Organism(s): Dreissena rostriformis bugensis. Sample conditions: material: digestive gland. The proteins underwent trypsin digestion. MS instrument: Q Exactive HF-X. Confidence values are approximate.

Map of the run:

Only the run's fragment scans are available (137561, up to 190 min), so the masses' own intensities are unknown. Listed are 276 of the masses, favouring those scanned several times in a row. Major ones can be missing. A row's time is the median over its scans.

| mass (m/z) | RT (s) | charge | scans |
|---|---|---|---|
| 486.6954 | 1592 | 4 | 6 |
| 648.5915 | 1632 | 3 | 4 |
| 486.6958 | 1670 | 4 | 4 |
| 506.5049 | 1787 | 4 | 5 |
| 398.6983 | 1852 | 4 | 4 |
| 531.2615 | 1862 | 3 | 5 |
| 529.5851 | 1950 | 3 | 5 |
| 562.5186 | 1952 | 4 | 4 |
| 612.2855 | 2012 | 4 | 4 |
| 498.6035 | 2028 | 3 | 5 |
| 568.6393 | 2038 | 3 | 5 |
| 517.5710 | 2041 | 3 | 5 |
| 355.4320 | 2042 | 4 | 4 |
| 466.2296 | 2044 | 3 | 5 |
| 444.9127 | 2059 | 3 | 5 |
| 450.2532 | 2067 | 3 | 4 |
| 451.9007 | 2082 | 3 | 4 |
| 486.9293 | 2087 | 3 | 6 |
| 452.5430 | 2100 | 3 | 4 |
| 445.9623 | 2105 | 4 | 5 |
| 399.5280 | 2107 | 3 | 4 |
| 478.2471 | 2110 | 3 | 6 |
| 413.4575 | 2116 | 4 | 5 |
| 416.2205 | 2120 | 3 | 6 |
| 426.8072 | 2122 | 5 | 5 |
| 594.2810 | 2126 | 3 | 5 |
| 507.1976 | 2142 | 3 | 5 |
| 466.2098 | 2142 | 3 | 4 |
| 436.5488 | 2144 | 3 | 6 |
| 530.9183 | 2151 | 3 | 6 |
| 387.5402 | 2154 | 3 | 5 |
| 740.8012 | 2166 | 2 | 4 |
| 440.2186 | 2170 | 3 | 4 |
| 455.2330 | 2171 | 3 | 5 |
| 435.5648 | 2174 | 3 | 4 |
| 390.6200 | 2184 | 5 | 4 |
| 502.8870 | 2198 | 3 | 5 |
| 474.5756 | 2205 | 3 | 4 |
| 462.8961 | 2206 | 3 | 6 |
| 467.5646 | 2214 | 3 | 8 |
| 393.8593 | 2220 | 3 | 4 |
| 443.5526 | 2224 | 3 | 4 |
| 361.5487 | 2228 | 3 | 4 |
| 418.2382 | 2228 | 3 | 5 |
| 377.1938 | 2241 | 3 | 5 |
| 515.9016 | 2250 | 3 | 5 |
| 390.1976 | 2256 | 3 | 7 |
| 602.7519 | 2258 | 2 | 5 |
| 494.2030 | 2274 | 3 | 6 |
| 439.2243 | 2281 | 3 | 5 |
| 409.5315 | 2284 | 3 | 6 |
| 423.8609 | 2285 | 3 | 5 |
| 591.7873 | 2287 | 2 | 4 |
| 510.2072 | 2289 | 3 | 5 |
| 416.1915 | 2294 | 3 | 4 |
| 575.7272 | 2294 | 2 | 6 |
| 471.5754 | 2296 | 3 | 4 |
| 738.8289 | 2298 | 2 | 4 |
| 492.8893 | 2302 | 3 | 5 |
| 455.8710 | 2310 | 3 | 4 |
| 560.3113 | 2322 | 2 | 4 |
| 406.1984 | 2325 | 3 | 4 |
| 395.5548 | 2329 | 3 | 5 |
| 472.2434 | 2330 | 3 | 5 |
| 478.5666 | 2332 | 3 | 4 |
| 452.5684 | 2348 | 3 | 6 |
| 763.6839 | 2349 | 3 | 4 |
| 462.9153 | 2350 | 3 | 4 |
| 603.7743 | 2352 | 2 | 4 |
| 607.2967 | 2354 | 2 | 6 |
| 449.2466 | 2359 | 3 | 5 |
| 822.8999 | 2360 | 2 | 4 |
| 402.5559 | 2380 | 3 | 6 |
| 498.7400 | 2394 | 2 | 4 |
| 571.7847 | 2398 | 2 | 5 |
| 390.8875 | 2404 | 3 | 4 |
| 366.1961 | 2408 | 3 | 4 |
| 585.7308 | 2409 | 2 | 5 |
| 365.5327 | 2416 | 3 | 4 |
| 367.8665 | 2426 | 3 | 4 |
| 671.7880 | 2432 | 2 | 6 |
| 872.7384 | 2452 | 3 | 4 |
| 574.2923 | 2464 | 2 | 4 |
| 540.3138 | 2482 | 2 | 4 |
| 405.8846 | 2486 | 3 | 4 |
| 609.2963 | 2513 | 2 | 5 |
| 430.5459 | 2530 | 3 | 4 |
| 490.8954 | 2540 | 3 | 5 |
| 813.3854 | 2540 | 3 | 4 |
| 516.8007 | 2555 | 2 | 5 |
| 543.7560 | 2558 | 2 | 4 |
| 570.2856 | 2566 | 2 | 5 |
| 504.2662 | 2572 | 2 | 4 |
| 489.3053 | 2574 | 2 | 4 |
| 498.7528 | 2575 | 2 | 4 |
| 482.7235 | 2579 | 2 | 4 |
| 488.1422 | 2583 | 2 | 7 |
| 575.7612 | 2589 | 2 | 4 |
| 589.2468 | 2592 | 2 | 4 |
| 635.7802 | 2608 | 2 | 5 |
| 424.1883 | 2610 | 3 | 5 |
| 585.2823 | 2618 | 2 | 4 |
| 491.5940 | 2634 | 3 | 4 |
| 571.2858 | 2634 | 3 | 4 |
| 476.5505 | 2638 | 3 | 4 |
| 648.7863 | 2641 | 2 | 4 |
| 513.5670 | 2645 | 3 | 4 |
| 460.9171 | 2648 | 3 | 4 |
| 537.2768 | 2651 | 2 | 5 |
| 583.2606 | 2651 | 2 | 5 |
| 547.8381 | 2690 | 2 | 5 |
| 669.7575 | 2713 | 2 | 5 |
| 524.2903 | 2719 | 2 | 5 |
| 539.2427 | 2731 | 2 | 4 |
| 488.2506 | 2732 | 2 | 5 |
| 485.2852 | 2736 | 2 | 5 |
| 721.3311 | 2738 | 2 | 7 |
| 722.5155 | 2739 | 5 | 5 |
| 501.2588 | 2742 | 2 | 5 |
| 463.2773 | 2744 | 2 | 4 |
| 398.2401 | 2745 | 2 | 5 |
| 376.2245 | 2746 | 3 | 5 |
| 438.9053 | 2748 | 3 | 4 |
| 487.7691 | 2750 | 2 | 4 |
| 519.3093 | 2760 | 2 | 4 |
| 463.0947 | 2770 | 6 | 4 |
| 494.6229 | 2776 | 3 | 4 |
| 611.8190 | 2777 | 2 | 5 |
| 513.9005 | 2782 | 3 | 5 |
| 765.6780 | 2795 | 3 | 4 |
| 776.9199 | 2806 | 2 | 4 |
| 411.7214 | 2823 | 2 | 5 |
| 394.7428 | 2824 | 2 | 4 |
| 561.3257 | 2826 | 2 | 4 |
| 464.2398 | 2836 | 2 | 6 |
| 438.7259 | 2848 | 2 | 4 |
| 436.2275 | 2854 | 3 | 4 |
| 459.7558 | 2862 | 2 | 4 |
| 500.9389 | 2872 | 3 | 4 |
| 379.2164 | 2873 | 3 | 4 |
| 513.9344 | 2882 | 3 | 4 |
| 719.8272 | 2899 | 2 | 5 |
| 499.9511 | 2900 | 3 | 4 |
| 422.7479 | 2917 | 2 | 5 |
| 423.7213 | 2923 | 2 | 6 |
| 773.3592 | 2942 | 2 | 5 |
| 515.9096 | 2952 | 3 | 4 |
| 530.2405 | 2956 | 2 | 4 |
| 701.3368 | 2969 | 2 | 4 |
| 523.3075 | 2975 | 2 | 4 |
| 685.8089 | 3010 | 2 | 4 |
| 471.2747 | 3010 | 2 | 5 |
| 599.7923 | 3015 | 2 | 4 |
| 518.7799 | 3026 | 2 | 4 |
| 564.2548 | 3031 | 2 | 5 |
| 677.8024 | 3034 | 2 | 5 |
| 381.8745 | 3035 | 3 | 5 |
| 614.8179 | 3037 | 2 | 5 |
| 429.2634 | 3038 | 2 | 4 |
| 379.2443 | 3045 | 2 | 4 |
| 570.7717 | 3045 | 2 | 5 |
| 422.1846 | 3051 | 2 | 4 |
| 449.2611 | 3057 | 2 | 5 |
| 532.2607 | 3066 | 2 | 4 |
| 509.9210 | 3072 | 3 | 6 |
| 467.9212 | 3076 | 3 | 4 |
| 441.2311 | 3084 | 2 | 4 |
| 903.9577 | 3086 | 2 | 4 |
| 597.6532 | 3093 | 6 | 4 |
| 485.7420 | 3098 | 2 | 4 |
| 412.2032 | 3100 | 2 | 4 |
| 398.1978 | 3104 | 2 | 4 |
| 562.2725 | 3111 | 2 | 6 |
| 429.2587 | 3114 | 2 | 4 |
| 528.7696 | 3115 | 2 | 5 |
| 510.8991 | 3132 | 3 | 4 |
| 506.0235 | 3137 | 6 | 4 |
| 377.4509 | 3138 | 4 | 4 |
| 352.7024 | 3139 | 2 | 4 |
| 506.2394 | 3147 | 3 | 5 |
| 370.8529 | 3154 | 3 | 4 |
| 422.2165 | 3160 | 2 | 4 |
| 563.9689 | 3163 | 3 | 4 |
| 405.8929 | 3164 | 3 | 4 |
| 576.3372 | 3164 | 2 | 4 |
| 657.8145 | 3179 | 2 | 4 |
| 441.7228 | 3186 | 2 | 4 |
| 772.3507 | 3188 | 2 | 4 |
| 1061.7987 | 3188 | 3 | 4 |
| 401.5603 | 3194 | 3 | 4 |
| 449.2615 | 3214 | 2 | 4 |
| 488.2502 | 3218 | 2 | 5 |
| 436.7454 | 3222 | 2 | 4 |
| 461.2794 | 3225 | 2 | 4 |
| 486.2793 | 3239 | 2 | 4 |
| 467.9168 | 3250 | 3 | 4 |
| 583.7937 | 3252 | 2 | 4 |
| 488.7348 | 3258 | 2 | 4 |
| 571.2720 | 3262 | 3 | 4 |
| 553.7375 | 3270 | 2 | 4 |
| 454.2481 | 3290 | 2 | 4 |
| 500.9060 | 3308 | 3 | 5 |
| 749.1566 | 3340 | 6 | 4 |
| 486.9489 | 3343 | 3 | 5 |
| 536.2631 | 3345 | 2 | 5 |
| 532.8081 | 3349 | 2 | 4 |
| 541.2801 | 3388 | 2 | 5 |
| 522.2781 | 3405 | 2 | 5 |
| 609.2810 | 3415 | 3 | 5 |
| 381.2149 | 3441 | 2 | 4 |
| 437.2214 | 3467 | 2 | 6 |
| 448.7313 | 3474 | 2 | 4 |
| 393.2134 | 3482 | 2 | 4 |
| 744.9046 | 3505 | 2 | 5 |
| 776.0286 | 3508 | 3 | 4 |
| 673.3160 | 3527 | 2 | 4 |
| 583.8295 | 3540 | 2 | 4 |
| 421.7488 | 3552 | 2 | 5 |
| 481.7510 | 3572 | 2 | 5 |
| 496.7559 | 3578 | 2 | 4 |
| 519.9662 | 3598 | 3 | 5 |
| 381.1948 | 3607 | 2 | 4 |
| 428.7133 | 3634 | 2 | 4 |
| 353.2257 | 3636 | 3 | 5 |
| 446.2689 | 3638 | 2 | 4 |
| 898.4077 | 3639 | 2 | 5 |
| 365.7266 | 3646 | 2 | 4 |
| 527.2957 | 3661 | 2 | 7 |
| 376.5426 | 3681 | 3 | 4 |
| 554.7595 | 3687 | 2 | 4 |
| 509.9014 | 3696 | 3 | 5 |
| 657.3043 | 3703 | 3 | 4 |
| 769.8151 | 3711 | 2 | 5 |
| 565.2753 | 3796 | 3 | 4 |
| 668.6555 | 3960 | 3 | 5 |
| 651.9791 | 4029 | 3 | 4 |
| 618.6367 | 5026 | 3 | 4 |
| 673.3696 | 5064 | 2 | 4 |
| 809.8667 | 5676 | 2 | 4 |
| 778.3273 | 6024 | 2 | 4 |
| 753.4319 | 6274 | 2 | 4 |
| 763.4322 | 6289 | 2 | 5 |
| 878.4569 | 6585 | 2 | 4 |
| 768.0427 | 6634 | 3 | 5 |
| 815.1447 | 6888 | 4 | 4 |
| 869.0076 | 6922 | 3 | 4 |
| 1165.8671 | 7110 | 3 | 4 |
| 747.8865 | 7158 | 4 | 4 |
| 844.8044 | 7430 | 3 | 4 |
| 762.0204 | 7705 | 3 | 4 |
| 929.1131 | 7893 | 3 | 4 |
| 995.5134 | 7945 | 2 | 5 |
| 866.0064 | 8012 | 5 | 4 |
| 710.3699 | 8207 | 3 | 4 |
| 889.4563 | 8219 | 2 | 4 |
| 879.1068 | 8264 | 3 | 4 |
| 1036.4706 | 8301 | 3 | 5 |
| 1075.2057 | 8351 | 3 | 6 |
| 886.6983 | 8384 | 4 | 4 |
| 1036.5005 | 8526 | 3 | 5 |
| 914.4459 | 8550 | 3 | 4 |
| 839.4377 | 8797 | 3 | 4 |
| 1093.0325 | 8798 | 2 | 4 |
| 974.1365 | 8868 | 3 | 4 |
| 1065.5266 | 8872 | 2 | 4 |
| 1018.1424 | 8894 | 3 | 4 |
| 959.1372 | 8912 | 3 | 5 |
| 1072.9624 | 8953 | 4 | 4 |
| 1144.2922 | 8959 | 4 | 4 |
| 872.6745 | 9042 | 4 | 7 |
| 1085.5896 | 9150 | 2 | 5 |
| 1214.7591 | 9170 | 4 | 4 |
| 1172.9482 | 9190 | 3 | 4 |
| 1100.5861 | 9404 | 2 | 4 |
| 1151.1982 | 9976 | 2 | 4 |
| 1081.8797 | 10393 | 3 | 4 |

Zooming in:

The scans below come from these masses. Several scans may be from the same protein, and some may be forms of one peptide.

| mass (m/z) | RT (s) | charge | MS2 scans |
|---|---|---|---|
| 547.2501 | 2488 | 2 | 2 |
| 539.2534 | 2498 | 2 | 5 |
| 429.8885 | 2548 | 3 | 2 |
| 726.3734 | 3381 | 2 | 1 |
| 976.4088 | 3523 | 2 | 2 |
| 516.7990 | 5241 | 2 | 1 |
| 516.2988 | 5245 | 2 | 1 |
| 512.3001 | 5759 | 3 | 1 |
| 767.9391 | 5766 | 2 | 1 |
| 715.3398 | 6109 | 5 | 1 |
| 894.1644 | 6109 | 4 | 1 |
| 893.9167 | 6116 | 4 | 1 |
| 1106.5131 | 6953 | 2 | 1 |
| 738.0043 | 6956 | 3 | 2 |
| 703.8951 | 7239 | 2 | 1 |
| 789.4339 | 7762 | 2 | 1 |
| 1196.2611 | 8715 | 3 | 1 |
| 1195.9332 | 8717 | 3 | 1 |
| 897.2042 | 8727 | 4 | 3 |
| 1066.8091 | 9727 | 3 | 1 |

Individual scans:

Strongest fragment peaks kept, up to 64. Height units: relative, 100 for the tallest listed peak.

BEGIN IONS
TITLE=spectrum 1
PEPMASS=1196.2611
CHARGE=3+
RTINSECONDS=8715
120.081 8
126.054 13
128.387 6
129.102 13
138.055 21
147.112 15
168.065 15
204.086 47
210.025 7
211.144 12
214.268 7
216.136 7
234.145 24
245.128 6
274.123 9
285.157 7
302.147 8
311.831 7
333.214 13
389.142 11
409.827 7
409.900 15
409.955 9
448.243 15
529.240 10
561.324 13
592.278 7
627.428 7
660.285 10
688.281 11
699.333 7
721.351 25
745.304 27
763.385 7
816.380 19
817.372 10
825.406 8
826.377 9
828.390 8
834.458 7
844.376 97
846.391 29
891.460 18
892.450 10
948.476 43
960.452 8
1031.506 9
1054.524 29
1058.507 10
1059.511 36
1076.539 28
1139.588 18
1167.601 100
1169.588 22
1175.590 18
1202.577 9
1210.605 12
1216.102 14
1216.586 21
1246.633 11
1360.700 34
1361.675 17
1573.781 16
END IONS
Fragment matches:
| m/z | ion |
|---|---|
| 120.081 | immonium F |
| 129.102 | y1-H2O |
| 147.112 | y1 |
| 211.144 | internal PL |
| 216.136 | y2-H2O |
| 234.145 | y2 |
| 245.128 | internal PF |
| 274.123 | b2 |
| 285.157 | internal VQG |
| 302.147 | internal PFG |
| 333.214 | y3 |
| 448.243 | y4 |
| 561.324 | y5 |
| 688.281 | b5 |
| 721.351 | y6 |
| 745.304 | b6 |
| 816.380 | a7 |
| 826.377 | b7-H2O |
| 844.376 | b7 |
| 891.460 | y8 |
| 948.476 | y9 |
| 1054.524 | b9 |
| 1059.511 | y10-NH3 |
| 1076.539 | y10 |
| 1167.601 | b10 |
| 1175.590 | y11 |
| 1210.605 | y25++ |
| 1246.633 | y12 |
| 1361.675 | y13 |
Candidate peptides:
1. LC(cam)NYHGVPLIPFGSGTGLEGGVN(deam)AVQGGLC(cam)LDVSK, 75%
2. LC(cam)NYHGVPLIPFGSGTGLEGGVNAVQGGLC(cam)LDVSK as its M+1 isotope, 10%
Source protein: Probable D-lactate dehydrogenase, mitochondrial (DPMN_171111, A0A9D4IDV7, Dreissena polymorpha)

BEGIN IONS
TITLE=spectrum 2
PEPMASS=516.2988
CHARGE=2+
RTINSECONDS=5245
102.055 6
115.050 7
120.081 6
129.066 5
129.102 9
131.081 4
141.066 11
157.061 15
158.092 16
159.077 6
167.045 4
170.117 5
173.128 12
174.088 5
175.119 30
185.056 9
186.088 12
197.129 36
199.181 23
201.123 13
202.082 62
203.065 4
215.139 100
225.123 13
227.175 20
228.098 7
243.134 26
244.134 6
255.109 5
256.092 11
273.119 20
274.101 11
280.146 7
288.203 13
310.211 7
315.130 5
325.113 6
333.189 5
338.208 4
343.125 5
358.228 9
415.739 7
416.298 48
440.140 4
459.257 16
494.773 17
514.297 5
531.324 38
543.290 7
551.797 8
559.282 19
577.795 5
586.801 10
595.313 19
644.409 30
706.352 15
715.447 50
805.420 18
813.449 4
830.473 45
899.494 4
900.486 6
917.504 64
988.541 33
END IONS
Fragment matches:
| m/z | ion |
|---|---|
| 102.055 | immonium E |
| 120.081 | immonium F |
| 158.092 | y1-NH3 |
| 175.119 | y1 |
| 199.181 | a2 |
| 227.175 | b2 |
| 280.146 | y5++ |
| 333.189 | y3 |
| 559.282 | y5 |
| 706.352 | y6 |
| 805.420 | y7 |
| 900.486 | y8-H2O |
Candidate peptides:
1. LLVFPEGTR, 85%
Source protein: 1-acyl-sn-glycerol-3-phosphate acyltransferase (DPMN_179605, A0A9D4ED38, Dreissena polymorpha)

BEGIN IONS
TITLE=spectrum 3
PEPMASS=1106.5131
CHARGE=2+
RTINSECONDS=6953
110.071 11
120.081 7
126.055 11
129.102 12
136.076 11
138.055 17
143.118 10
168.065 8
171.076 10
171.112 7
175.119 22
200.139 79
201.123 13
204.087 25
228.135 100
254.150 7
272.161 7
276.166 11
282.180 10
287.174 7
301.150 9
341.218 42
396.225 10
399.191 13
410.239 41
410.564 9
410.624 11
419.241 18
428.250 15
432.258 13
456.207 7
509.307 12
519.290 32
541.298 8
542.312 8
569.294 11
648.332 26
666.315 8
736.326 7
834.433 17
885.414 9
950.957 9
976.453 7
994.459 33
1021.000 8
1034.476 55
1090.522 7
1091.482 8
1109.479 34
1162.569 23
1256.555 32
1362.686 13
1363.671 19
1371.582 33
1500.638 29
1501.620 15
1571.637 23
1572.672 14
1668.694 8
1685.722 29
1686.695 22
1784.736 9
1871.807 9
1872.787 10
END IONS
Fragment matches:
| m/z | ion |
|---|---|
| 120.081 | immonium F |
| 175.119 | y1 |
| 200.139 | a2 |
| 201.123 | internal LS |
| 228.135 | b2 |
| 276.166 | y2 |
| 301.150 | internal SVN |
| 341.218 | b3 |
| 410.239 | b4-H2O |
| 428.250 | b4 |
| 432.258 | y4 |
| 509.307 | b5-H2O |
| 519.290 | y5 |
| 648.332 | y6 |
| 834.433 | y8 |
| 976.453 | y9-H2O |
| 994.459 | y9 |
| 1091.482 | y10-H2O |
| 1109.479 | y10 |
| 1256.555 | y11 |
| 1371.582 | y12 |
| 1500.638 | y13 |
| 1668.694 | y15-NH3 |
| 1685.722 | y15 |
| 1871.807 | y17 |
Candidate peptides:
1. NILSVNAEDFDC(cam)SVESGVTR, 99%
Source protein: Probable D-lactate dehydrogenase, mitochondrial (DPMN_171111, A0A9D4IDV7, Dreissena polymorpha)
Probably mixed in: GITFDSGGISIKPSANMDLMR [z=2] - b2 171.112, b3 272.161, y3 419.241, y9 1034.476, y10 1162.569, y12 1362.686

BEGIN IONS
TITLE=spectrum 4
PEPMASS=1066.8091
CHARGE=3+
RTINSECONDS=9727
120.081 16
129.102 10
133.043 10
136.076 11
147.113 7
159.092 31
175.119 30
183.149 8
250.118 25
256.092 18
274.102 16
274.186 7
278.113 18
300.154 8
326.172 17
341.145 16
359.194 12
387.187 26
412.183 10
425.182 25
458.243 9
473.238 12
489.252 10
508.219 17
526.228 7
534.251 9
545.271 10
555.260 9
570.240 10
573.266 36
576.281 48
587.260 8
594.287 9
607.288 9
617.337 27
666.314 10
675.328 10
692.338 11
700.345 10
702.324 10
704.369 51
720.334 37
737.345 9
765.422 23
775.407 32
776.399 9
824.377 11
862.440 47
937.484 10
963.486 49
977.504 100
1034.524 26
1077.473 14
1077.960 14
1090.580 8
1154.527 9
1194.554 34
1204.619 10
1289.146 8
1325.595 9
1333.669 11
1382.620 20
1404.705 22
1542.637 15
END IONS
Fragment matches:
| m/z | ion |
|---|---|
| 120.081 | immonium F |
| 133.043 | immonium C(cam) |
| 159.092 | immonium W |
| 175.119 | y1 |
| 256.092 | b3-H2O |
| 274.102 | b3 |
| 274.186 | y2 |
| 326.172 | internal PID |
| 341.145 | internal DPGA |
| 359.194 | a4 |
| 387.187 | b4 |
| 412.183 | internal PGADA |
| 458.243 | internal TGLW |
| 473.238 | y10-H2O++ |
| 545.271 | a5 |
| 555.260 | b5-H2O |
| 573.266 | b5 |
| 617.337 | y6 |
| 692.338 | a6 |
| 702.324 | b6-H2O |
| 704.369 | y7 |
| 720.334 | b6 |
| 775.407 | y8 |
| 862.440 | y9 |
| 963.486 | y10 |
| 1034.524 | y11 |
| 1077.473 | y22++ |
| 1194.554 | y12 |
| 1325.595 | y13 |
| 1382.620 | y14 |
| 1542.637 | y15 |
Candidate peptides:
1. DTGLWFPIDPGADASLC(cam)GMC(cam)ATSASGTNAVR, 99%
Source protein: Probable D-lactate dehydrogenase, mitochondrial (DPMN_171111, A0A9D4IDV7, Dreissena polymorpha)

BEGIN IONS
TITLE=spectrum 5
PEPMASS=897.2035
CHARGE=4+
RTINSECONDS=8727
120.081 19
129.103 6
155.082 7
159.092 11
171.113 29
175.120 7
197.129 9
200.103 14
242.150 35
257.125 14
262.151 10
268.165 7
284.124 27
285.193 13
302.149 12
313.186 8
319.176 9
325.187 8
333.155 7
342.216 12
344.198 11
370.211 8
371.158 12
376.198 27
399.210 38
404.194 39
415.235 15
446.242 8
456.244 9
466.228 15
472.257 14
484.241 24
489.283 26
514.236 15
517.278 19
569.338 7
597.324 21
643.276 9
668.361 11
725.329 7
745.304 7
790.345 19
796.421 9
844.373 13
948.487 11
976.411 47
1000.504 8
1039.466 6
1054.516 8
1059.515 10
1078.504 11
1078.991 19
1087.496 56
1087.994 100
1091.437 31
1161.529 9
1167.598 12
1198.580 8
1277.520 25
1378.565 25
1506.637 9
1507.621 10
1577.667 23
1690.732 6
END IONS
Fragment matches:
| m/z | ion |
|---|---|
| 120.081 | immonium F |
| 129.103 | y1-H2O |
| 446.242 | y8++ |
| 466.228 | y9-NH3++ |
| 745.304 | b6 |
| 844.373 | b7 |
| 948.487 | y9 |
| 1054.516 | b9 |
| 1059.515 | y22++ |
| 1167.598 | b10 |
Candidate peptides:
1. LC(cam)NYHGVPLIPFGSGTGLEGGVNAVQGGLC(cam)LDVSK, 60%
Source protein: Probable D-lactate dehydrogenase, mitochondrial (DPMN_171111, A0A9D4IDV7, Dreissena polymorpha), if the peptide is right

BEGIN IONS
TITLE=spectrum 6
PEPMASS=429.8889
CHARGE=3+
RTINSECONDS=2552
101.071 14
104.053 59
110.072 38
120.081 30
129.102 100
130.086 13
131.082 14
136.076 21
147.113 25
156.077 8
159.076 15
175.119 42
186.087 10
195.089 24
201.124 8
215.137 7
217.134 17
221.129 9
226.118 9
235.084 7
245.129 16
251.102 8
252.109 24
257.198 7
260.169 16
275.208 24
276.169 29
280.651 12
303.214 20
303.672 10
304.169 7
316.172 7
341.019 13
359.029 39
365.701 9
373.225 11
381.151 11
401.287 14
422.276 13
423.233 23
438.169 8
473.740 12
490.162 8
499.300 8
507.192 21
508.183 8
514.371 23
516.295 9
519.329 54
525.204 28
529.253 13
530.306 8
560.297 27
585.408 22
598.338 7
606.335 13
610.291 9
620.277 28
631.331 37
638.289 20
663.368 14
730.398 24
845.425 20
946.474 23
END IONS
Fragment matches:
| m/z | ion |
|---|---|
| 104.053 | immonium M |
| 110.072 | immonium H |
| 120.081 | immonium F |
| 129.102 | y1-H2O |
| 130.086 | y1-NH3 |
| 147.113 | y1 |
| 235.084 | b2-NH3 |
| 252.109 | b2 |
| 257.198 | y2-H2O |
| 260.169 | y4++ |
| 275.208 | y2 |
| 373.225 | internal PFK |
| 381.151 | b3 |
| 422.276 | y3 |
| 438.169 | b4 |
| 507.192 | b5-H2O |
| 508.183 | b5-NH3 |
| 519.329 | y4 |
| 525.204 | b5 |
| 610.291 | a6 |
| 620.277 | b6-H2O |
| 638.289 | b6 |
Candidate peptides:
1. NHEGSLMPFKK, 99%
Source protein: 1-acyl-sn-glycerol-3-phosphate acyltransferase (DPMN_179605, A0A9D4ED38, Dreissena polymorpha)

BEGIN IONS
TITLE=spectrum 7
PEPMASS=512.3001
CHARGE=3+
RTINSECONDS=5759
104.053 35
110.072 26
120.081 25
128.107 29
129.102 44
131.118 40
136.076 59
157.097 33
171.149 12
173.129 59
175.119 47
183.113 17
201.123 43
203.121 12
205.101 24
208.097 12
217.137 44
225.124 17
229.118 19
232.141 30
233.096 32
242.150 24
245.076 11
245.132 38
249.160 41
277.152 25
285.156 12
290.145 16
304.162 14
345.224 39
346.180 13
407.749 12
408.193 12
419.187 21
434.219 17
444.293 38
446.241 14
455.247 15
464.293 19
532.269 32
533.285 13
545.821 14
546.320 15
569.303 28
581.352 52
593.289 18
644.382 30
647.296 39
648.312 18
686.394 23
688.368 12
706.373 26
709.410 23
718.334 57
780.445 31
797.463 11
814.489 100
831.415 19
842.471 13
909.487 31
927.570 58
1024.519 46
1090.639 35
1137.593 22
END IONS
Fragment matches:
| m/z | ion |
|---|---|
| 104.053 | immonium M |
| 129.102 | y1-H2O |
| 136.076 | immonium Y |
| 173.129 | a2 |
| 183.113 | b2-H2O |
| 201.123 | b2 |
| 285.156 | internal GLN |
| 346.180 | internal TML |
| 407.749 | y7++ |
| 408.193 | internal MLY |
| 464.293 | y8++ |
| 545.821 | y9++ |
| 546.320 | y9++ isotope |
| 644.382 | y5 |
| 709.410 | y12-H2O++ |
| 797.463 | y7-NH3 |
| 814.489 | y7 |
| 927.570 | y8 |
| 1090.639 | y9 |
Candidate peptides:
1. VTMLYLGLNNIRK, 90%
Source protein: Aspartate--tRNA ligase, cytoplasmic (DPMN_074193, A0A9D3YEV3, Dreissena polymorpha)
Probably mixed in: IQGVLDEAQHVLGR [z=3] - y1 175.119, y2 232.141, b2 242.150, y3 345.224, y4 444.293, y5 581.352, y7 780.445, y8 909.487, y9 1024.519

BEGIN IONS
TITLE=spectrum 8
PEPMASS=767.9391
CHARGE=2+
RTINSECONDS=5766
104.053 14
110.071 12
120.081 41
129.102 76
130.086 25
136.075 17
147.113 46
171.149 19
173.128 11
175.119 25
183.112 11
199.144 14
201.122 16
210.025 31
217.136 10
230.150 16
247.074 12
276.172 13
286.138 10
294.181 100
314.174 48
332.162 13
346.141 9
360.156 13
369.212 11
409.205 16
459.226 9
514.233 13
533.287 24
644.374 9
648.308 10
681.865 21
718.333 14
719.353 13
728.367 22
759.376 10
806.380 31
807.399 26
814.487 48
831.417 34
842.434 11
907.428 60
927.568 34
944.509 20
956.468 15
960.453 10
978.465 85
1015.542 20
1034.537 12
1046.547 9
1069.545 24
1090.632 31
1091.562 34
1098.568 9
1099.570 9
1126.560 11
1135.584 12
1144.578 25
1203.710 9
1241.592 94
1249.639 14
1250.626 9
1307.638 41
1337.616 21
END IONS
Same neutral mass as scan 7, in a different charge state and at about the same time. The peaks in common include scan 7's b2, y5, y7, y8 and y9.
Fragment matches:
| m/z | ion |
|---|---|
| 104.053 | immonium M |
| 129.102 | y1-H2O |
| 130.086 | y1-NH3 |
| 136.075 | immonium Y |
| 147.113 | y1 |
| 173.128 | a2 |
| 183.112 | b2-H2O |
| 201.122 | b2 |
| 332.162 | b3 |
| 644.374 | y5 |
| 814.487 | y7 |
| 927.568 | y8 |
| 1090.632 | y9 |
| 1203.710 | y10 |
Candidate peptides:
1. VTMLYLGLNNIRK, 99%
Source protein: Aspartate--tRNA ligase, cytoplasmic (DPMN_074193, A0A9D3YEV3, Dreissena polymorpha)
Probably mixed in: VVDMLATSADVVC(cam)R [z=2] - y1 175.119, b2 199.144, y4 533.287, y5 648.308, y7 806.380, y8 907.428, y9 978.465, y12 1337.616

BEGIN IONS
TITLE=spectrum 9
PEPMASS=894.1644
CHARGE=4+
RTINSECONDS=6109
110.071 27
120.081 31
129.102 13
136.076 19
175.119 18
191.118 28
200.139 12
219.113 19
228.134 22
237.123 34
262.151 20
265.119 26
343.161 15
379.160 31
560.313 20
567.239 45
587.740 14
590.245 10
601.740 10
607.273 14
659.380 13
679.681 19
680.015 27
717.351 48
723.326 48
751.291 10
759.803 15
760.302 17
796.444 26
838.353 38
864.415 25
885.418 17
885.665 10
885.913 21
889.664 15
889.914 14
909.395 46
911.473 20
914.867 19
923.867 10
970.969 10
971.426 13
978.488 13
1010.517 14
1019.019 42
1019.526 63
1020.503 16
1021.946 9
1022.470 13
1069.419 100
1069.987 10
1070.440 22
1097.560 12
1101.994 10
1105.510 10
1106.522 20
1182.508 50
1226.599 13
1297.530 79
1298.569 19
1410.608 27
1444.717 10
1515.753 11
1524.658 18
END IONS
Fragment matches:
| m/z | ion |
|---|---|
| 110.071 | immonium H |
| 120.081 | immonium F |
| 136.076 | immonium Y |
| 175.119 | y1 |
| 560.313 | y5 |
| 601.740 | b10-NH3++ |
| 659.380 | y6 |
| 679.681 | y19+++ |
| 680.015 | y19+++ isotope |
| 759.803 | b13-H2O++ |
| 760.302 | b13-NH3++ |
| 796.444 | y7 |
| 885.418 | y24+++ |
| 889.664 | precursor-NH3++++ |
| 889.914 | precursor-NH3++++ isotope |
| 911.473 | y8 |
| 914.867 | b16-NH3++ |
| 1010.517 | y19-NH3++ |
| 1019.019 | y19++ |
| 1019.526 | y19++ isotope |
| 1097.560 | y10 |
| 1226.599 | y11 |
| 1444.717 | y13 |
| 1515.753 | y14 |
Candidate peptides:
1. QQHGHDESYHSTEPPDIVAFAESVDHVSQVAR as its M+1 isotope, 50%
2. QQ(deam)HGHDESYHSTEPPDIVAFAESVDHVSQVAR, 20%
3. Q(deam)QHGHDESYHSTEPPDIVAFAESVDHVSQVAR, 15%
Source protein: Probable D-lactate dehydrogenase, mitochondrial (DPMN_171111, A0A9D4IDV7, Dreissena polymorpha)

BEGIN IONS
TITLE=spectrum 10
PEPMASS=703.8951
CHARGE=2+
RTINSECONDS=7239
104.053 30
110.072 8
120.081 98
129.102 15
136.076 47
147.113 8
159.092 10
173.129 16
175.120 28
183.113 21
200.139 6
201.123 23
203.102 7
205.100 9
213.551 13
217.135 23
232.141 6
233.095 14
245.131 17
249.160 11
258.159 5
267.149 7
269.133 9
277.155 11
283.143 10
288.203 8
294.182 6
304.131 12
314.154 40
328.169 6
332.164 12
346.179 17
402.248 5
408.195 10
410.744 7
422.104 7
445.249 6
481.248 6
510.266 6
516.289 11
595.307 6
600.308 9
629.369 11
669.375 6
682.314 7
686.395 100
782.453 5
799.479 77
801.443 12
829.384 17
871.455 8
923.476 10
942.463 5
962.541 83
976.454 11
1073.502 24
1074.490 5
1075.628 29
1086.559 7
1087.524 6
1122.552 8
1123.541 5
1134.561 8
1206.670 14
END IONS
Against scan 8, the neutral mass is about 128.09 Da lighter. Recurring here: that scan's b2 and b3. Shifted by that mass: that scan's y5 to 516.289 (y4 here), y7 to 686.395 (y6 here), y8 to 799.479 (y7 here), y9 to 962.541 (y8 here), y10 to 1075.628 (y9 here).
Fragment matches:
| m/z | ion |
|---|---|
| 104.053 | immonium M |
| 136.076 | immonium Y |
| 173.129 | a2 |
| 175.120 | y1 |
| 183.113 | b2-H2O |
| 201.123 | b2 |
| 205.100 | internal TM-CO |
| 217.135 | internal ML-CO |
| 233.095 | internal TM |
| 245.131 | internal ML |
| 249.160 | internal LY-CO |
| 277.155 | internal LY |
| 288.203 | y2 |
| 314.154 | b3-H2O |
| 328.169 | internal TML-H2O |
| 332.164 | b3 |
| 346.179 | internal TML |
| 402.248 | y3 |
| 408.195 | internal MLY |
| 445.249 | b4 |
| 516.289 | y4 |
| 629.369 | y5 |
| 669.375 | y6-NH3 |
| 686.395 | y6 |
| 782.453 | y7-NH3 |
| 799.479 | y7 |
| 962.541 | y8 |
| 1075.628 | y9 |
| 1206.670 | y10 |
Candidate peptides:
1. VTMLYLGLNNIR, 99%
Source protein: Aspartate--tRNA ligase, cytoplasmic (DPMN_074193, A0A9D3YEV3, Dreissena polymorpha)

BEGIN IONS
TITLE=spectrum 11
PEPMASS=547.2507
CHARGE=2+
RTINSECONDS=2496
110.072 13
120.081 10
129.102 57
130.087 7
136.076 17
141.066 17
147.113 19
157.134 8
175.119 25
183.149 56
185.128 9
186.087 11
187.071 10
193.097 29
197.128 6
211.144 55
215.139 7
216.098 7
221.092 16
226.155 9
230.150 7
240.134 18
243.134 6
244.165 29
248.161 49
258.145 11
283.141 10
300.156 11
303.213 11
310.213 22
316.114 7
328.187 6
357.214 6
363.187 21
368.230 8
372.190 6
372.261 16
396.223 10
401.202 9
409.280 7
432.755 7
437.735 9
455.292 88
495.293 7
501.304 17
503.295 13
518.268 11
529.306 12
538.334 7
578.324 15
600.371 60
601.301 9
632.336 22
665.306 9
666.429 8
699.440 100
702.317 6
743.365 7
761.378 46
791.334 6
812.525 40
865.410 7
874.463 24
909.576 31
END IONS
Fragment matches:
| m/z | ion |
|---|---|
| 175.119 | y1 |
| 187.071 | b2 |
| 316.114 | b3 |
| 518.268 | y5 |
| 601.301 | y6-CH4SO |
| 665.306 | y6 |
Candidate peptides:
1. GEEIM(ox)SGAQR, 90%
Source protein: Aspartate--tRNA ligase, cytoplasmic (DPMN_074193, A0A9D3YEV3, Dreissena polymorpha)
Probably mixed in: GGAPLVVEKPK [z=2] - y1 147.113, b3 186.087, y2 244.165, b4 283.141, y3 372.261, b5 396.223, b6 495.293, y4 501.304, y5 600.371, y6 699.440, y7 812.525, y8 909.576

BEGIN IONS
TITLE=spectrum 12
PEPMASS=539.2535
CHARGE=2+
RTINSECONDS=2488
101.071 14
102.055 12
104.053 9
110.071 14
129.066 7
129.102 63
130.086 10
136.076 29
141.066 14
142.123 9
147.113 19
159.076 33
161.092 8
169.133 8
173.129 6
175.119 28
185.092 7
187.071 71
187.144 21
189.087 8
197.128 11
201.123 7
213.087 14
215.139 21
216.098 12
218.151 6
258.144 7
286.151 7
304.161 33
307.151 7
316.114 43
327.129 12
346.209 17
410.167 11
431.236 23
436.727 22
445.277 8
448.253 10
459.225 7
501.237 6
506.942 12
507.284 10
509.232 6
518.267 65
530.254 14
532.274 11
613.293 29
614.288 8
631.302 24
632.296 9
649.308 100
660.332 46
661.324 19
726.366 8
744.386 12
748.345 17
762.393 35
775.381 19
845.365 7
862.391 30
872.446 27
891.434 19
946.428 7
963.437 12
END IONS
Against scan 11, this peptide measures about 15.99 Da lighter. The peaks in common include scan 11's b2, b3, y1 and y5. Shifted by that mass: that scan's y6 to 649.308.
Fragment matches:
| m/z | ion |
|---|---|
| 101.071 | immonium Q |
| 102.055 | immonium E |
| 104.053 | immonium M |
| 129.066 | internal GA |
| 159.076 | a2 |
| 175.119 | y1 |
| 187.071 | b2 |
| 216.098 | internal SGA |
| 286.151 | y2-NH3 |
| 316.114 | b3 |
| 431.236 | y4 |
| 501.237 | y5-NH3 |
| 518.267 | y5 |
| 631.302 | y6-H2O |
| 649.308 | y6 |
| 744.386 | y7-H2O |
| 762.393 | y7 |
| 891.434 | y8 |
Candidate peptides:
1. GEEIMSGAQR, 99%
Source protein: Aspartate--tRNA ligase, cytoplasmic (DPMN_074193, A0A9D3YEV3, Dreissena polymorpha)
Probably mixed in: KSDQATLPDNTVAQK [z=3] - y1 147.113, y3 346.209, y4 445.277, b5 530.254, y8 872.446

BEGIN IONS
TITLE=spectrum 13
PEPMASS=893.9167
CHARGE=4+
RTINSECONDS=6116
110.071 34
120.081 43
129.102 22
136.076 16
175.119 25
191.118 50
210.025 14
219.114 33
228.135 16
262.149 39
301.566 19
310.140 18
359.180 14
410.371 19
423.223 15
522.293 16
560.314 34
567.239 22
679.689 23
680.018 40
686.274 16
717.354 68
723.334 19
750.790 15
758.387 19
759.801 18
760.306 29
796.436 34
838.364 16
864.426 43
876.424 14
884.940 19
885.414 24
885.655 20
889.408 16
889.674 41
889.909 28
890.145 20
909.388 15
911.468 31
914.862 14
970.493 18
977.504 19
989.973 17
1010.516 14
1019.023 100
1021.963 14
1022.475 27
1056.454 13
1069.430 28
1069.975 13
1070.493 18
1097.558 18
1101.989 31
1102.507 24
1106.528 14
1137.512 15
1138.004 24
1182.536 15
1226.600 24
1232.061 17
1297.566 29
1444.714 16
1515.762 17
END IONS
Fragment matches:
| m/z | ion |
|---|---|
| 110.071 | immonium H |
| 120.081 | immonium F |
| 136.076 | immonium Y |
| 175.119 | y1 |
| 310.140 | internal PPD |
| 423.223 | internal PPDI |
| 522.293 | internal PPDIV |
| 560.314 | y5 |
| 679.689 | y19+++ |
| 680.018 | y19+++ isotope |
| 686.274 | b6-NH3 |
| 758.387 | y14++ |
| 759.801 | b13-H2O++ |
| 760.306 | b13-NH3++ |
| 796.436 | y7 |
| 889.408 | precursor-H2O++++ |
| 889.674 | precursor-NH3++++ |
| 911.468 | y8 |
| 914.862 | b16-NH3++ |
| 970.493 | y18++ |
| 1010.516 | y19-NH3++ |
| 1019.023 | y19++ |
| 1056.454 | b19-NH3++ |
| 1097.558 | y10 |
| 1226.600 | y11 |
| 1444.714 | y13 |
| 1515.762 | y14 |
Candidate peptides:
1. QQHGHDESYHSTEPPDIVAFAESVDHVSQVAR, 90%
Source protein: Probable D-lactate dehydrogenase, mitochondrial (DPMN_171111, A0A9D4IDV7, Dreissena polymorpha)

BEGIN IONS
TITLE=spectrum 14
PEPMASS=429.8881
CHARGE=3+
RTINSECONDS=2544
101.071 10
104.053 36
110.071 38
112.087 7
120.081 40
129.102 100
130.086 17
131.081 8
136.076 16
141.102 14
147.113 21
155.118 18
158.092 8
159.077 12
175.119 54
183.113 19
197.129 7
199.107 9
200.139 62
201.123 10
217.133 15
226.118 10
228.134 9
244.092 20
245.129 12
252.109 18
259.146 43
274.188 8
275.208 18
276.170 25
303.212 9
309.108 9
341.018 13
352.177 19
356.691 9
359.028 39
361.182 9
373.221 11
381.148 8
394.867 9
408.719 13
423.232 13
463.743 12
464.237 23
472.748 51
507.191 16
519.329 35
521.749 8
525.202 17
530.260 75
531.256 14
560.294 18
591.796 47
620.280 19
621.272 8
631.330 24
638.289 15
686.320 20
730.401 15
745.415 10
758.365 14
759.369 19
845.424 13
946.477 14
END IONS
The same precursor as scan 6 and at about the same time. Shared peaks include scan 6's b2, b3, b5, b6, y1, y2 and y4.
Fragment matches:
| m/z | ion |
|---|---|
| 104.053 | immonium M |
| 110.071 | immonium H |
| 120.081 | immonium F |
| 129.102 | y1-H2O |
| 130.086 | y1-NH3 |
| 147.113 | y1 |
| 252.109 | b2 |
| 275.208 | y2 |
| 373.221 | internal PFK |
| 381.148 | b3 |
| 507.191 | b5-H2O |
| 519.329 | y4 |
| 525.202 | b5 |
| 620.280 | b6-H2O |
| 638.289 | b6 |
Candidate peptides:
1. NHEGSLMPFKK, 98%
Source protein: 1-acyl-sn-glycerol-3-phosphate acyltransferase (DPMN_179605, A0A9D4ED38, Dreissena polymorpha)

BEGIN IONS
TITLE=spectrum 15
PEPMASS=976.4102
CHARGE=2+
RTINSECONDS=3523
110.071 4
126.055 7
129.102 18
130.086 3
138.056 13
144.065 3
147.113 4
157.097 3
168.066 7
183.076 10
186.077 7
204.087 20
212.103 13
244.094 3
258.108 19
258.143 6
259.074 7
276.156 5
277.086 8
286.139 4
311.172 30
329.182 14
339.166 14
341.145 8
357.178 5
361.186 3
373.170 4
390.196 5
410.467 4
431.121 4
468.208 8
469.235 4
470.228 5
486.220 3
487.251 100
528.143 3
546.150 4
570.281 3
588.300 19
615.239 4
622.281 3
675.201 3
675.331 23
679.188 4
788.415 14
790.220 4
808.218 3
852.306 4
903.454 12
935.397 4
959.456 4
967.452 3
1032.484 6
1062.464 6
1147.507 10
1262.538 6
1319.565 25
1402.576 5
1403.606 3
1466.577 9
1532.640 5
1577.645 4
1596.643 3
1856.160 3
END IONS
Fragment matches:
| m/z | ion |
|---|---|
| 129.102 | y1-H2O |
| 130.086 | y1-NH3 |
| 147.113 | y1 |
| 157.097 | internal GV |
| 183.076 | b2-H2O |
| 212.103 | internal PN |
| 244.094 | internal NE |
| 258.108 | b3 |
| 258.143 | y2-H2O |
| 259.074 | internal EM(ox)-H2O |
| 276.156 | y2 |
| 277.086 | internal EM(ox) |
| 286.139 | internal GVE |
| 329.182 | a4 |
| 339.166 | b4-H2O |
| 341.145 | internal PNE |
| 357.178 | b4 |
| 373.170 | y3-NH3 |
| 390.196 | y3 |
| 468.208 | b5-H2O |
| 469.235 | y4-H2O |
| 470.228 | y4-NH3 |
| 486.220 | b5 |
| 487.251 | y4 |
| 570.281 | y5-H2O |
| 588.300 | y5 |
| 615.239 | b6-H2O |
| 675.331 | y6 |
| 788.415 | y7 |
| 1032.484 | y9 |
| 1147.507 | y10 |
| 1262.538 | y11 |
| 1319.565 | y12 |
| 1577.645 | y14-H2O |
Candidate peptides:
1. EAGVEM(ox)GDDEDLSTPNEK, 99%
Source protein: Aspartate--tRNA ligase, cytoplasmic (DPMN_074193, A0A9D3YEV3, Dreissena polymorpha)

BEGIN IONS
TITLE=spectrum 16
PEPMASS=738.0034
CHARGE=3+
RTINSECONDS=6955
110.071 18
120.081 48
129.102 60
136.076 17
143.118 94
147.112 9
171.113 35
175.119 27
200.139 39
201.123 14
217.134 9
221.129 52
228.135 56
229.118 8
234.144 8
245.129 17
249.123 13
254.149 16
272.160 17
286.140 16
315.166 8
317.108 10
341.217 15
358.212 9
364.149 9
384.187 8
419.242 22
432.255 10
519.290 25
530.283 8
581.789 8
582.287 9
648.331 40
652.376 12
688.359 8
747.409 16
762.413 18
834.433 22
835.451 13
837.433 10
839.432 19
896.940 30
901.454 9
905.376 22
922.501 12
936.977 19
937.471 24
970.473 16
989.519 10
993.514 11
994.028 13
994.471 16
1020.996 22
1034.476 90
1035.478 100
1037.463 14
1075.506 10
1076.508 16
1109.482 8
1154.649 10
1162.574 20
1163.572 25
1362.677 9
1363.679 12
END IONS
The same neutral mass as scan 3, in a different charge state and at about the same time. The peaks in common include scan 3's b3, y1, y4, y5, y6, y8, y9 and y10.
Fragment matches:
| m/z | ion |
|---|---|
| 120.081 | immonium F |
| 175.119 | y1 |
| 200.139 | a2 |
| 228.135 | b2 |
| 341.217 | b3 |
| 358.212 | y3-NH3 |
| 432.255 | y4 |
| 519.290 | y5 |
| 648.331 | y6 |
| 747.409 | y7 |
| 834.433 | y8 |
| 994.471 | y9 |
| 1109.482 | y10 |
Candidate peptides:
1. NILSVNAEDFDC(cam)SVESGVTR, 90%
Source protein: Probable D-lactate dehydrogenase, mitochondrial (DPMN_171111, A0A9D4IDV7, Dreissena polymorpha)
Probably mixed in: GITFDSGGISIKPSANMDLMR [z=3] - b2 171.113, b3 272.160, y3 419.242, y9 1034.476, y10 1162.574

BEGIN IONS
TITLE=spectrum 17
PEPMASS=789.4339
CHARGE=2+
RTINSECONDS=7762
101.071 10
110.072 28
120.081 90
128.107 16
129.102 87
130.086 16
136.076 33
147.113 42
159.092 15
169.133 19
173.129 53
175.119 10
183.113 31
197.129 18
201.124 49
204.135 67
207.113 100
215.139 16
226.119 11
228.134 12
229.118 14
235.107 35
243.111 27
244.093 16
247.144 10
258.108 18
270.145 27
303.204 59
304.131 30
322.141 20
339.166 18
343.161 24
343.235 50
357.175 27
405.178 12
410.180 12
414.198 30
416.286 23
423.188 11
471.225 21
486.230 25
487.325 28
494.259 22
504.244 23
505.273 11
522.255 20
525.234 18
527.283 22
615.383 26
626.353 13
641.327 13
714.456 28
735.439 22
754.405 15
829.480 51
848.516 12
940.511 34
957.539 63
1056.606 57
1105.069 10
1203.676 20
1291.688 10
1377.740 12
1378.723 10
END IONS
Fragment matches:
| m/z | ion |
|---|---|
| 101.071 | immonium Q |
| 120.081 | immonium F |
| 129.102 | y1-H2O |
| 130.086 | y1-NH3 |
| 147.113 | y1 |
| 173.129 | a2 |
| 183.113 | b2-H2O |
| 201.124 | b2 |
| 204.135 | y2 |
| 207.113 | internal SF-CO |
| 228.134 | internal VQ |
| 235.107 | internal SF |
| 244.093 | internal QD |
| 247.144 | internal FV |
| 270.145 | b3-H2O |
| 303.204 | y3 |
| 304.131 | internal SSF-H2O |
| 322.141 | internal SSF |
| 343.161 | internal VQD |
| 357.175 | b4-H2O |
| 414.198 | internal DVQA |
| 416.286 | y4 |
| 423.188 | internal TSSF |
| 471.225 | internal QDVQ |
| 487.325 | y5 |
| 494.259 | a5 |
| 504.244 | b5-H2O |
| 522.255 | b5 |
| 615.383 | y6 |
| 714.456 | y7 |
| 829.480 | y8 |
| 940.511 | y9-NH3 |
| 957.539 | y9 |
| 1056.606 | y10 |
| 1203.676 | y11 |
| 1377.740 | y13 |
Candidate peptides:
1. VTSSFVQDVQAIVGK, 99%
Source protein: Probable D-lactate dehydrogenase, mitochondrial (DPMN_171111, A0A9D4IDV7, Dreissena polymorpha)

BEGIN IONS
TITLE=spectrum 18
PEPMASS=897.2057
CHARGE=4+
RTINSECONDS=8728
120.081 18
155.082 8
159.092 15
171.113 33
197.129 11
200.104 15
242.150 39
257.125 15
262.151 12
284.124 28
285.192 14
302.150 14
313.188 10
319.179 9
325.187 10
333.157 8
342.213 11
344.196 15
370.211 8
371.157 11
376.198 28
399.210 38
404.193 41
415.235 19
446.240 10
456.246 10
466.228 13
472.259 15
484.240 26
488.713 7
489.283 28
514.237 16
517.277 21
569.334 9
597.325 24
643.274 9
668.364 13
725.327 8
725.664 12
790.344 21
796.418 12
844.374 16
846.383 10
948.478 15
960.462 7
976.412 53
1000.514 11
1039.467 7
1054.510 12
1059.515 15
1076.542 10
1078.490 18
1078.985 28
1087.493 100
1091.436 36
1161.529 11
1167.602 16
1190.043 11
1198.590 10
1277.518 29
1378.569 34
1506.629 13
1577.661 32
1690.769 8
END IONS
Fragment matches:
| m/z | ion |
|---|---|
| 120.081 | immonium F |
| 446.240 | y8++ |
| 466.228 | y9-NH3++ |
| 844.374 | b7 |
| 948.478 | y9 |
| 1054.510 | b9 |
| 1059.515 | y22++ |
| 1076.542 | y10 |
| 1167.602 | b10 |
Candidate peptides:
1. LC(cam)NYHGVPLIPFGSGTGLEGGVNAVQGGLC(cam)LDVSK, 60%
Source protein: Probable D-lactate dehydrogenase, mitochondrial (DPMN_171111, A0A9D4IDV7, Dreissena polymorpha), if the peptide is right

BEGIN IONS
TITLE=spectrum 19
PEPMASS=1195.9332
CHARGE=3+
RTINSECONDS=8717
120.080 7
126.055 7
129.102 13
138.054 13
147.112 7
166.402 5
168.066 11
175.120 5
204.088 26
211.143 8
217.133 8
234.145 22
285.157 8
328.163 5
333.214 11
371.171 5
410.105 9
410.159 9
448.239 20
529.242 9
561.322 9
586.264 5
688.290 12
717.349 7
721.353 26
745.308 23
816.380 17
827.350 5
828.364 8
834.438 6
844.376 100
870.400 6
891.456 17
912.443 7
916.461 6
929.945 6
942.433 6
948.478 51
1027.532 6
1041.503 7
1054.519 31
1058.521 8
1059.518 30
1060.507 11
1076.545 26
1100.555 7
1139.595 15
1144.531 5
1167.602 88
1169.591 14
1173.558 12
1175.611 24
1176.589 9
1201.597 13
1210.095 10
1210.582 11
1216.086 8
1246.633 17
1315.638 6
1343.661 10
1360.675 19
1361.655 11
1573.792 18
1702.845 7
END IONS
Fragment matches:
| m/z | ion |
|---|---|
| 120.080 | immonium F |
| 129.102 | y1-H2O |
| 147.112 | y1 |
| 211.143 | internal PL |
| 234.145 | y2 |
| 285.157 | internal VNA |
| 328.163 | internal GGVN |
| 333.214 | y3 |
| 448.239 | y4 |
| 561.322 | y5 |
| 688.290 | b5 |
| 721.353 | y6 |
| 745.308 | b6 |
| 816.380 | a7 |
| 827.350 | b7-NH3 |
| 834.438 | y7 |
| 844.376 | b7 |
| 891.456 | y8 |
| 948.478 | y9 |
| 1054.519 | b9 |
| 1058.521 | y10-H2O |
| 1059.518 | y22++ |
| 1076.545 | y10 |
| 1139.595 | a10 |
| 1167.602 | b10 |
| 1175.611 | y11 |
| 1201.597 | y25-NH3++ |
| 1210.095 | y25++ |
| 1246.633 | y12 |
| 1343.661 | y13-NH3 |
| 1360.675 | y13 |
| 1573.792 | y16 |
| 1702.845 | y17 |
Candidate peptides:
1. LC(cam)NYHGVPLIPFGSGTGLEGGVNAVQGGLC(cam)LDVSK, 99%
Source protein: Probable D-lactate dehydrogenase, mitochondrial (DPMN_171111, A0A9D4IDV7, Dreissena polymorpha)

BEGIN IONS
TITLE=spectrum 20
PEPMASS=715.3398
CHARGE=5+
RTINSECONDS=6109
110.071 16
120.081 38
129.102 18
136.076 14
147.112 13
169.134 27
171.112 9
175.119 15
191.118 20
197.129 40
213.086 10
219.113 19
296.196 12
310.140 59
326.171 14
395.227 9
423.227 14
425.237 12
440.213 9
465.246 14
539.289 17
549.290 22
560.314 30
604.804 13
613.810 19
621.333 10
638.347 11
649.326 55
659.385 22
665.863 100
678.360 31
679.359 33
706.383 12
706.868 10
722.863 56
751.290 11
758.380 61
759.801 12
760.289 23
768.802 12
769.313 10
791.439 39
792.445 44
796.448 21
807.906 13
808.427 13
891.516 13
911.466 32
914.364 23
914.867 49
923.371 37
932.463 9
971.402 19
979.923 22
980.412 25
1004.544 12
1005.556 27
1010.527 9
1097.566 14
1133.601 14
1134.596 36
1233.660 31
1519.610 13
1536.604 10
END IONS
The same neutral mass as scan 13, in a different charge state and at about the same time. Shared peaks include scan 13's y1, y5, y7, y8, y10 and y14++.
Fragment matches:
| m/z | ion |
|---|---|
| 110.071 | immonium H |
| 120.081 | immonium F |
| 136.076 | immonium Y |
| 171.112 | internal VA |
| 175.119 | y1 |
| 191.118 | internal AF-CO |
| 213.086 | internal PD |
| 219.113 | internal AF |
| 310.140 | internal PPD |
| 326.171 | internal PDI |
| 425.237 | internal PDIV |
| 549.290 | y10++ |
| 560.314 | y5 |
| 604.804 | y11-H2O++ |
| 613.810 | y11++ |
| 649.326 | y12++ |
| 659.385 | y6 |
| 722.863 | y13++ |
| 758.380 | y14++ |
| 759.801 | b13-H2O++ |
| 760.289 | b13-NH3++ |
| 768.802 | b13++ |
| 796.448 | y7 |
| 807.906 | y15++ |
| 911.466 | y8 |
| 914.364 | b16-H2O++ |
| 914.867 | b16-NH3++ |
| 923.371 | b16++ |
| 971.402 | b17-NH3++ |
| 979.923 | b17++ |
| 1010.527 | y9 |
| 1097.566 | y10 |
| 1536.604 | b13 |
Candidate peptides:
1. QQHGHDESYHSTEPPDIVAFAESVDHVSQVAR, 90%
Source protein: Probable D-lactate dehydrogenase, mitochondrial (DPMN_171111, A0A9D4IDV7, Dreissena polymorpha)

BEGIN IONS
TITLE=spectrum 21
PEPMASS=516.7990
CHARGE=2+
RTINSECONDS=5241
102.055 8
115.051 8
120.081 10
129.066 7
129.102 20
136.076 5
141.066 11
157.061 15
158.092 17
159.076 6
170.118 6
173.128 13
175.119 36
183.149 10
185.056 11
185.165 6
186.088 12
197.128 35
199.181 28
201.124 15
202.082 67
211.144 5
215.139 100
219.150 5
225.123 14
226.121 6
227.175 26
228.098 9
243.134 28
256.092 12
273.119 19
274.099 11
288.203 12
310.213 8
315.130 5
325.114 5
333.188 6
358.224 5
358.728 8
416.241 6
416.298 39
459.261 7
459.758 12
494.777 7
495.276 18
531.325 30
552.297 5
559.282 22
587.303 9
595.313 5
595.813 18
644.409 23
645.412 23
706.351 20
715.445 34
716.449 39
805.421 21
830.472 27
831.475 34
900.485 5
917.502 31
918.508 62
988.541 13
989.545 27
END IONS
Fragment matches:
| m/z | ion |
|---|---|
| 102.055 | immonium E |
| 120.081 | immonium F |
| 158.092 | y1-NH3 |
| 175.119 | y1 |
| 199.181 | a2 |
| 227.175 | b2 |
| 333.188 | y3 |
| 459.758 | y8++ |
| 559.282 | y5 |
| 706.351 | y6 |
| 805.421 | y7 |
| 918.508 | y8 |
Candidate peptides:
1. LLVFPEGTR as its M+1 isotope, 99%
Source protein: 1-acyl-sn-glycerol-3-phosphate acyltransferase (DPMN_179605, A0A9D4ED38, Dreissena polymorpha)

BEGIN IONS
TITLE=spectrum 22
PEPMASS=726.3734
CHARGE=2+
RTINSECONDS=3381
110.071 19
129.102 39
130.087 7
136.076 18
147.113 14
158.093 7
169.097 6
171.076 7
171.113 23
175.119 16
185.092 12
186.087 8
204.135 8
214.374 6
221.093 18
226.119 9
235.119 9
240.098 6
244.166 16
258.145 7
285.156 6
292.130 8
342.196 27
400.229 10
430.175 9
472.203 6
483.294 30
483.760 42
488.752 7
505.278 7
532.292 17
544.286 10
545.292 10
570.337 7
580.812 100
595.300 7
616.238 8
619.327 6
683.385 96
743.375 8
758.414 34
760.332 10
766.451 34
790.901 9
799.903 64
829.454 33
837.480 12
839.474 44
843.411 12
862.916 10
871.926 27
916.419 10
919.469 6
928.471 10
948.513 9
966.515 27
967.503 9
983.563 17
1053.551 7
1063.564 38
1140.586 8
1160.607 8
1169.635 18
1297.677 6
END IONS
Fragment matches:
| m/z | ion |
|---|---|
| 110.071 | immonium H |
| 136.076 | immonium Y |
| 158.093 | y1-NH3 |
| 169.097 | internal AP |
| 171.113 | internal GI |
| 175.119 | y1 |
| 186.087 | internal AGG |
| 221.093 | b2 |
| 226.119 | internal GAP |
| 235.119 | internal PH |
| 285.156 | internal GGGI |
| 292.130 | b3 |
| 342.196 | y7-H2O++ |
| 483.760 | y10++ |
| 580.812 | y12++ |
| 683.385 | y7-H2O |
| 758.414 | y8 |
| 829.454 | y9 |
| 966.515 | y10 |
| 1063.564 | y11 |
Candidate peptides:
1. YGAPPHAGGGIGLER, 99%
Source protein: Aspartate--tRNA ligase, cytoplasmic (DPMN_074193, A0A9D3YEV3, Dreissena polymorpha)

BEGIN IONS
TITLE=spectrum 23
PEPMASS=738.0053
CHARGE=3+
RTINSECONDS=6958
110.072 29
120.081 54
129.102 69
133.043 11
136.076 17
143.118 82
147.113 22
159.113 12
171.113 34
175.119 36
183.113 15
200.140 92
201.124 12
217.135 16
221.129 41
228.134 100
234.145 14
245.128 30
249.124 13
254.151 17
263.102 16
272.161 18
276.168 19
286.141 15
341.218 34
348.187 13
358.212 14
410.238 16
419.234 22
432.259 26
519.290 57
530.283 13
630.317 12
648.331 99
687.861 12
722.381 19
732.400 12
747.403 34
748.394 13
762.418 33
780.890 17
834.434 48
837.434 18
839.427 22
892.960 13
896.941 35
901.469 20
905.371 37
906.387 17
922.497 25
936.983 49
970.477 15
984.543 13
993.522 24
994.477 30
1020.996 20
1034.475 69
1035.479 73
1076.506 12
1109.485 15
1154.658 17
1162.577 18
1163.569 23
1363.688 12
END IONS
Same precursor as scan 16 and at about the same time. Recurring here: that scan's y1, y4, y5, y6, y7, y8, y9 and y10.
Fragment matches:
| m/z | ion |
|---|---|
| 120.081 | immonium F |
| 133.043 | immonium C(cam) |
| 175.119 | y1 |
| 200.140 | a2 |
| 228.134 | b2 |
| 276.168 | y2 |
| 341.218 | b3 |
| 358.212 | y3-NH3 |
| 410.238 | b4-H2O |
| 432.259 | y4 |
| 519.290 | y5 |
| 630.317 | y6-H2O |
| 648.331 | y6 |
| 747.403 | y7 |
| 834.434 | y8 |
| 994.477 | y9 |
| 1109.485 | y10 |
Candidate peptides:
1. NILSVNAEDFDC(cam)SVESGVTR, 90%
Source protein: Probable D-lactate dehydrogenase, mitochondrial (DPMN_171111, A0A9D4IDV7, Dreissena polymorpha)

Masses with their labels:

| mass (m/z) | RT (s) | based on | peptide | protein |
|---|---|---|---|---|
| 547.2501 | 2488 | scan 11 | GEEIM(ox)SGAQR | Aspartate--tRNA ligase, cytoplasmic (A0A9D3YEV3) |
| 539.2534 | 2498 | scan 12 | GEEIMSGAQR | Aspartate--tRNA ligase, cytoplasmic (A0A9D3YEV3) |
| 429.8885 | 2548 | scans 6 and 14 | NHEGSLMPFKK | 1-acyl-sn-glycerol-3-phosphate acyltransferase (A0A9D4ED38) |
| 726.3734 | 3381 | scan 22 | YGAPPHAGGGIGLER | Aspartate--tRNA ligase, cytoplasmic (A0A9D3YEV3) |
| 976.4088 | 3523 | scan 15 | EAGVEM(ox)GDDEDLSTPNEK | Aspartate--tRNA ligase, cytoplasmic (A0A9D3YEV3) |
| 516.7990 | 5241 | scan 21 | LLVFPEGTR as its M+1 isotope | 1-acyl-sn-glycerol-3-phosphate acyltransferase (A0A9D4ED38) |
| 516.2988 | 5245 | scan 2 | LLVFPEGTR | 1-acyl-sn-glycerol-3-phosphate acyltransferase (A0A9D4ED38) |
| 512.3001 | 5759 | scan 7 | VTMLYLGLNNIRK | Aspartate--tRNA ligase, cytoplasmic (A0A9D3YEV3) |
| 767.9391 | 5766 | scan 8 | VTMLYLGLNNIRK | Aspartate--tRNA ligase, cytoplasmic (A0A9D3YEV3) |
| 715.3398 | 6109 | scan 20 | QQHGHDESYHSTEPPDIVAFAESVDHVSQVAR | Probable D-lactate dehydrogenase, mitochondrial (A0A9D4IDV7) |
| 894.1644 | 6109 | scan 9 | QQHGHDESYHSTEPPDIVAFAESVDHVSQVAR as its M+1 isotope (uncertain) | Probable D-lactate dehydrogenase, mitochondrial (A0A9D4IDV7) |
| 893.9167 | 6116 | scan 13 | QQHGHDESYHSTEPPDIVAFAESVDHVSQVAR | Probable D-lactate dehydrogenase, mitochondrial (A0A9D4IDV7) |
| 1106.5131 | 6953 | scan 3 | NILSVNAEDFDC(cam)SVESGVTR | Probable D-lactate dehydrogenase, mitochondrial (A0A9D4IDV7) |
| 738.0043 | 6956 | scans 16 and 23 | NILSVNAEDFDC(cam)SVESGVTR | Probable D-lactate dehydrogenase, mitochondrial (A0A9D4IDV7) |
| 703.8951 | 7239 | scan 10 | VTMLYLGLNNIR | Aspartate--tRNA ligase, cytoplasmic (A0A9D3YEV3) |
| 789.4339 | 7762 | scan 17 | VTSSFVQDVQAIVGK | Probable D-lactate dehydrogenase, mitochondrial (A0A9D4IDV7) |
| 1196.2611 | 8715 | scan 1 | LC(cam)NYHGVPLIPFGSGTGLEGGVN(deam)AVQGGLC(cam)LDVSK (uncertain) | Probable D-lactate dehydrogenase, mitochondrial (A0A9D4IDV7) |
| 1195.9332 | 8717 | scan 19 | LC(cam)NYHGVPLIPFGSGTGLEGGVNAVQGGLC(cam)LDVSK | Probable D-lactate dehydrogenase, mitochondrial (A0A9D4IDV7) |
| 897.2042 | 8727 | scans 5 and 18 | LC(cam)NYHGVPLIPFGSGTGLEGGVNAVQGGLC(cam)LDVSK (uncertain) | Probable D-lactate dehydrogenase, mitochondrial (A0A9D4IDV7), if the peptide is right |
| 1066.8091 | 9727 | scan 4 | DTGLWFPIDPGADASLC(cam)GMC(cam)ATSASGTNAVR | Probable D-lactate dehydrogenase, mitochondrial (A0A9D4IDV7) |

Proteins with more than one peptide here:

- Scans 1, 3, 4, 9, 13, 16, 17, 19, 20 and 23: 5 peptides of Probable D-lactate dehydrogenase, mitochondrial (DPMN_171111, A0A9D4IDV7, Dreissena polymorpha). These scans cover residues 13-27, 38-104, 107-126 and 135-165 of its 471 residues. Scans 5 and 18 may belong here too.
- Scans 2, 6, 14 and 21: 2 peptides of 1-acyl-sn-glycerol-3-phosphate acyltransferase (DPMN_179605, A0A9D4ED38, Dreissena polymorpha). These scans cover residues 168-187 of its 280 residues.
- Scans 7, 8, 10, 11, 12, 15 and 22: 5 peptides of Aspartate--tRNA ligase, cytoplasmic (DPMN_074193, A0A9D3YEV3, Dreissena polymorpha). These scans cover residues 382-399, 447-456 and 486-513 of its 526 residues.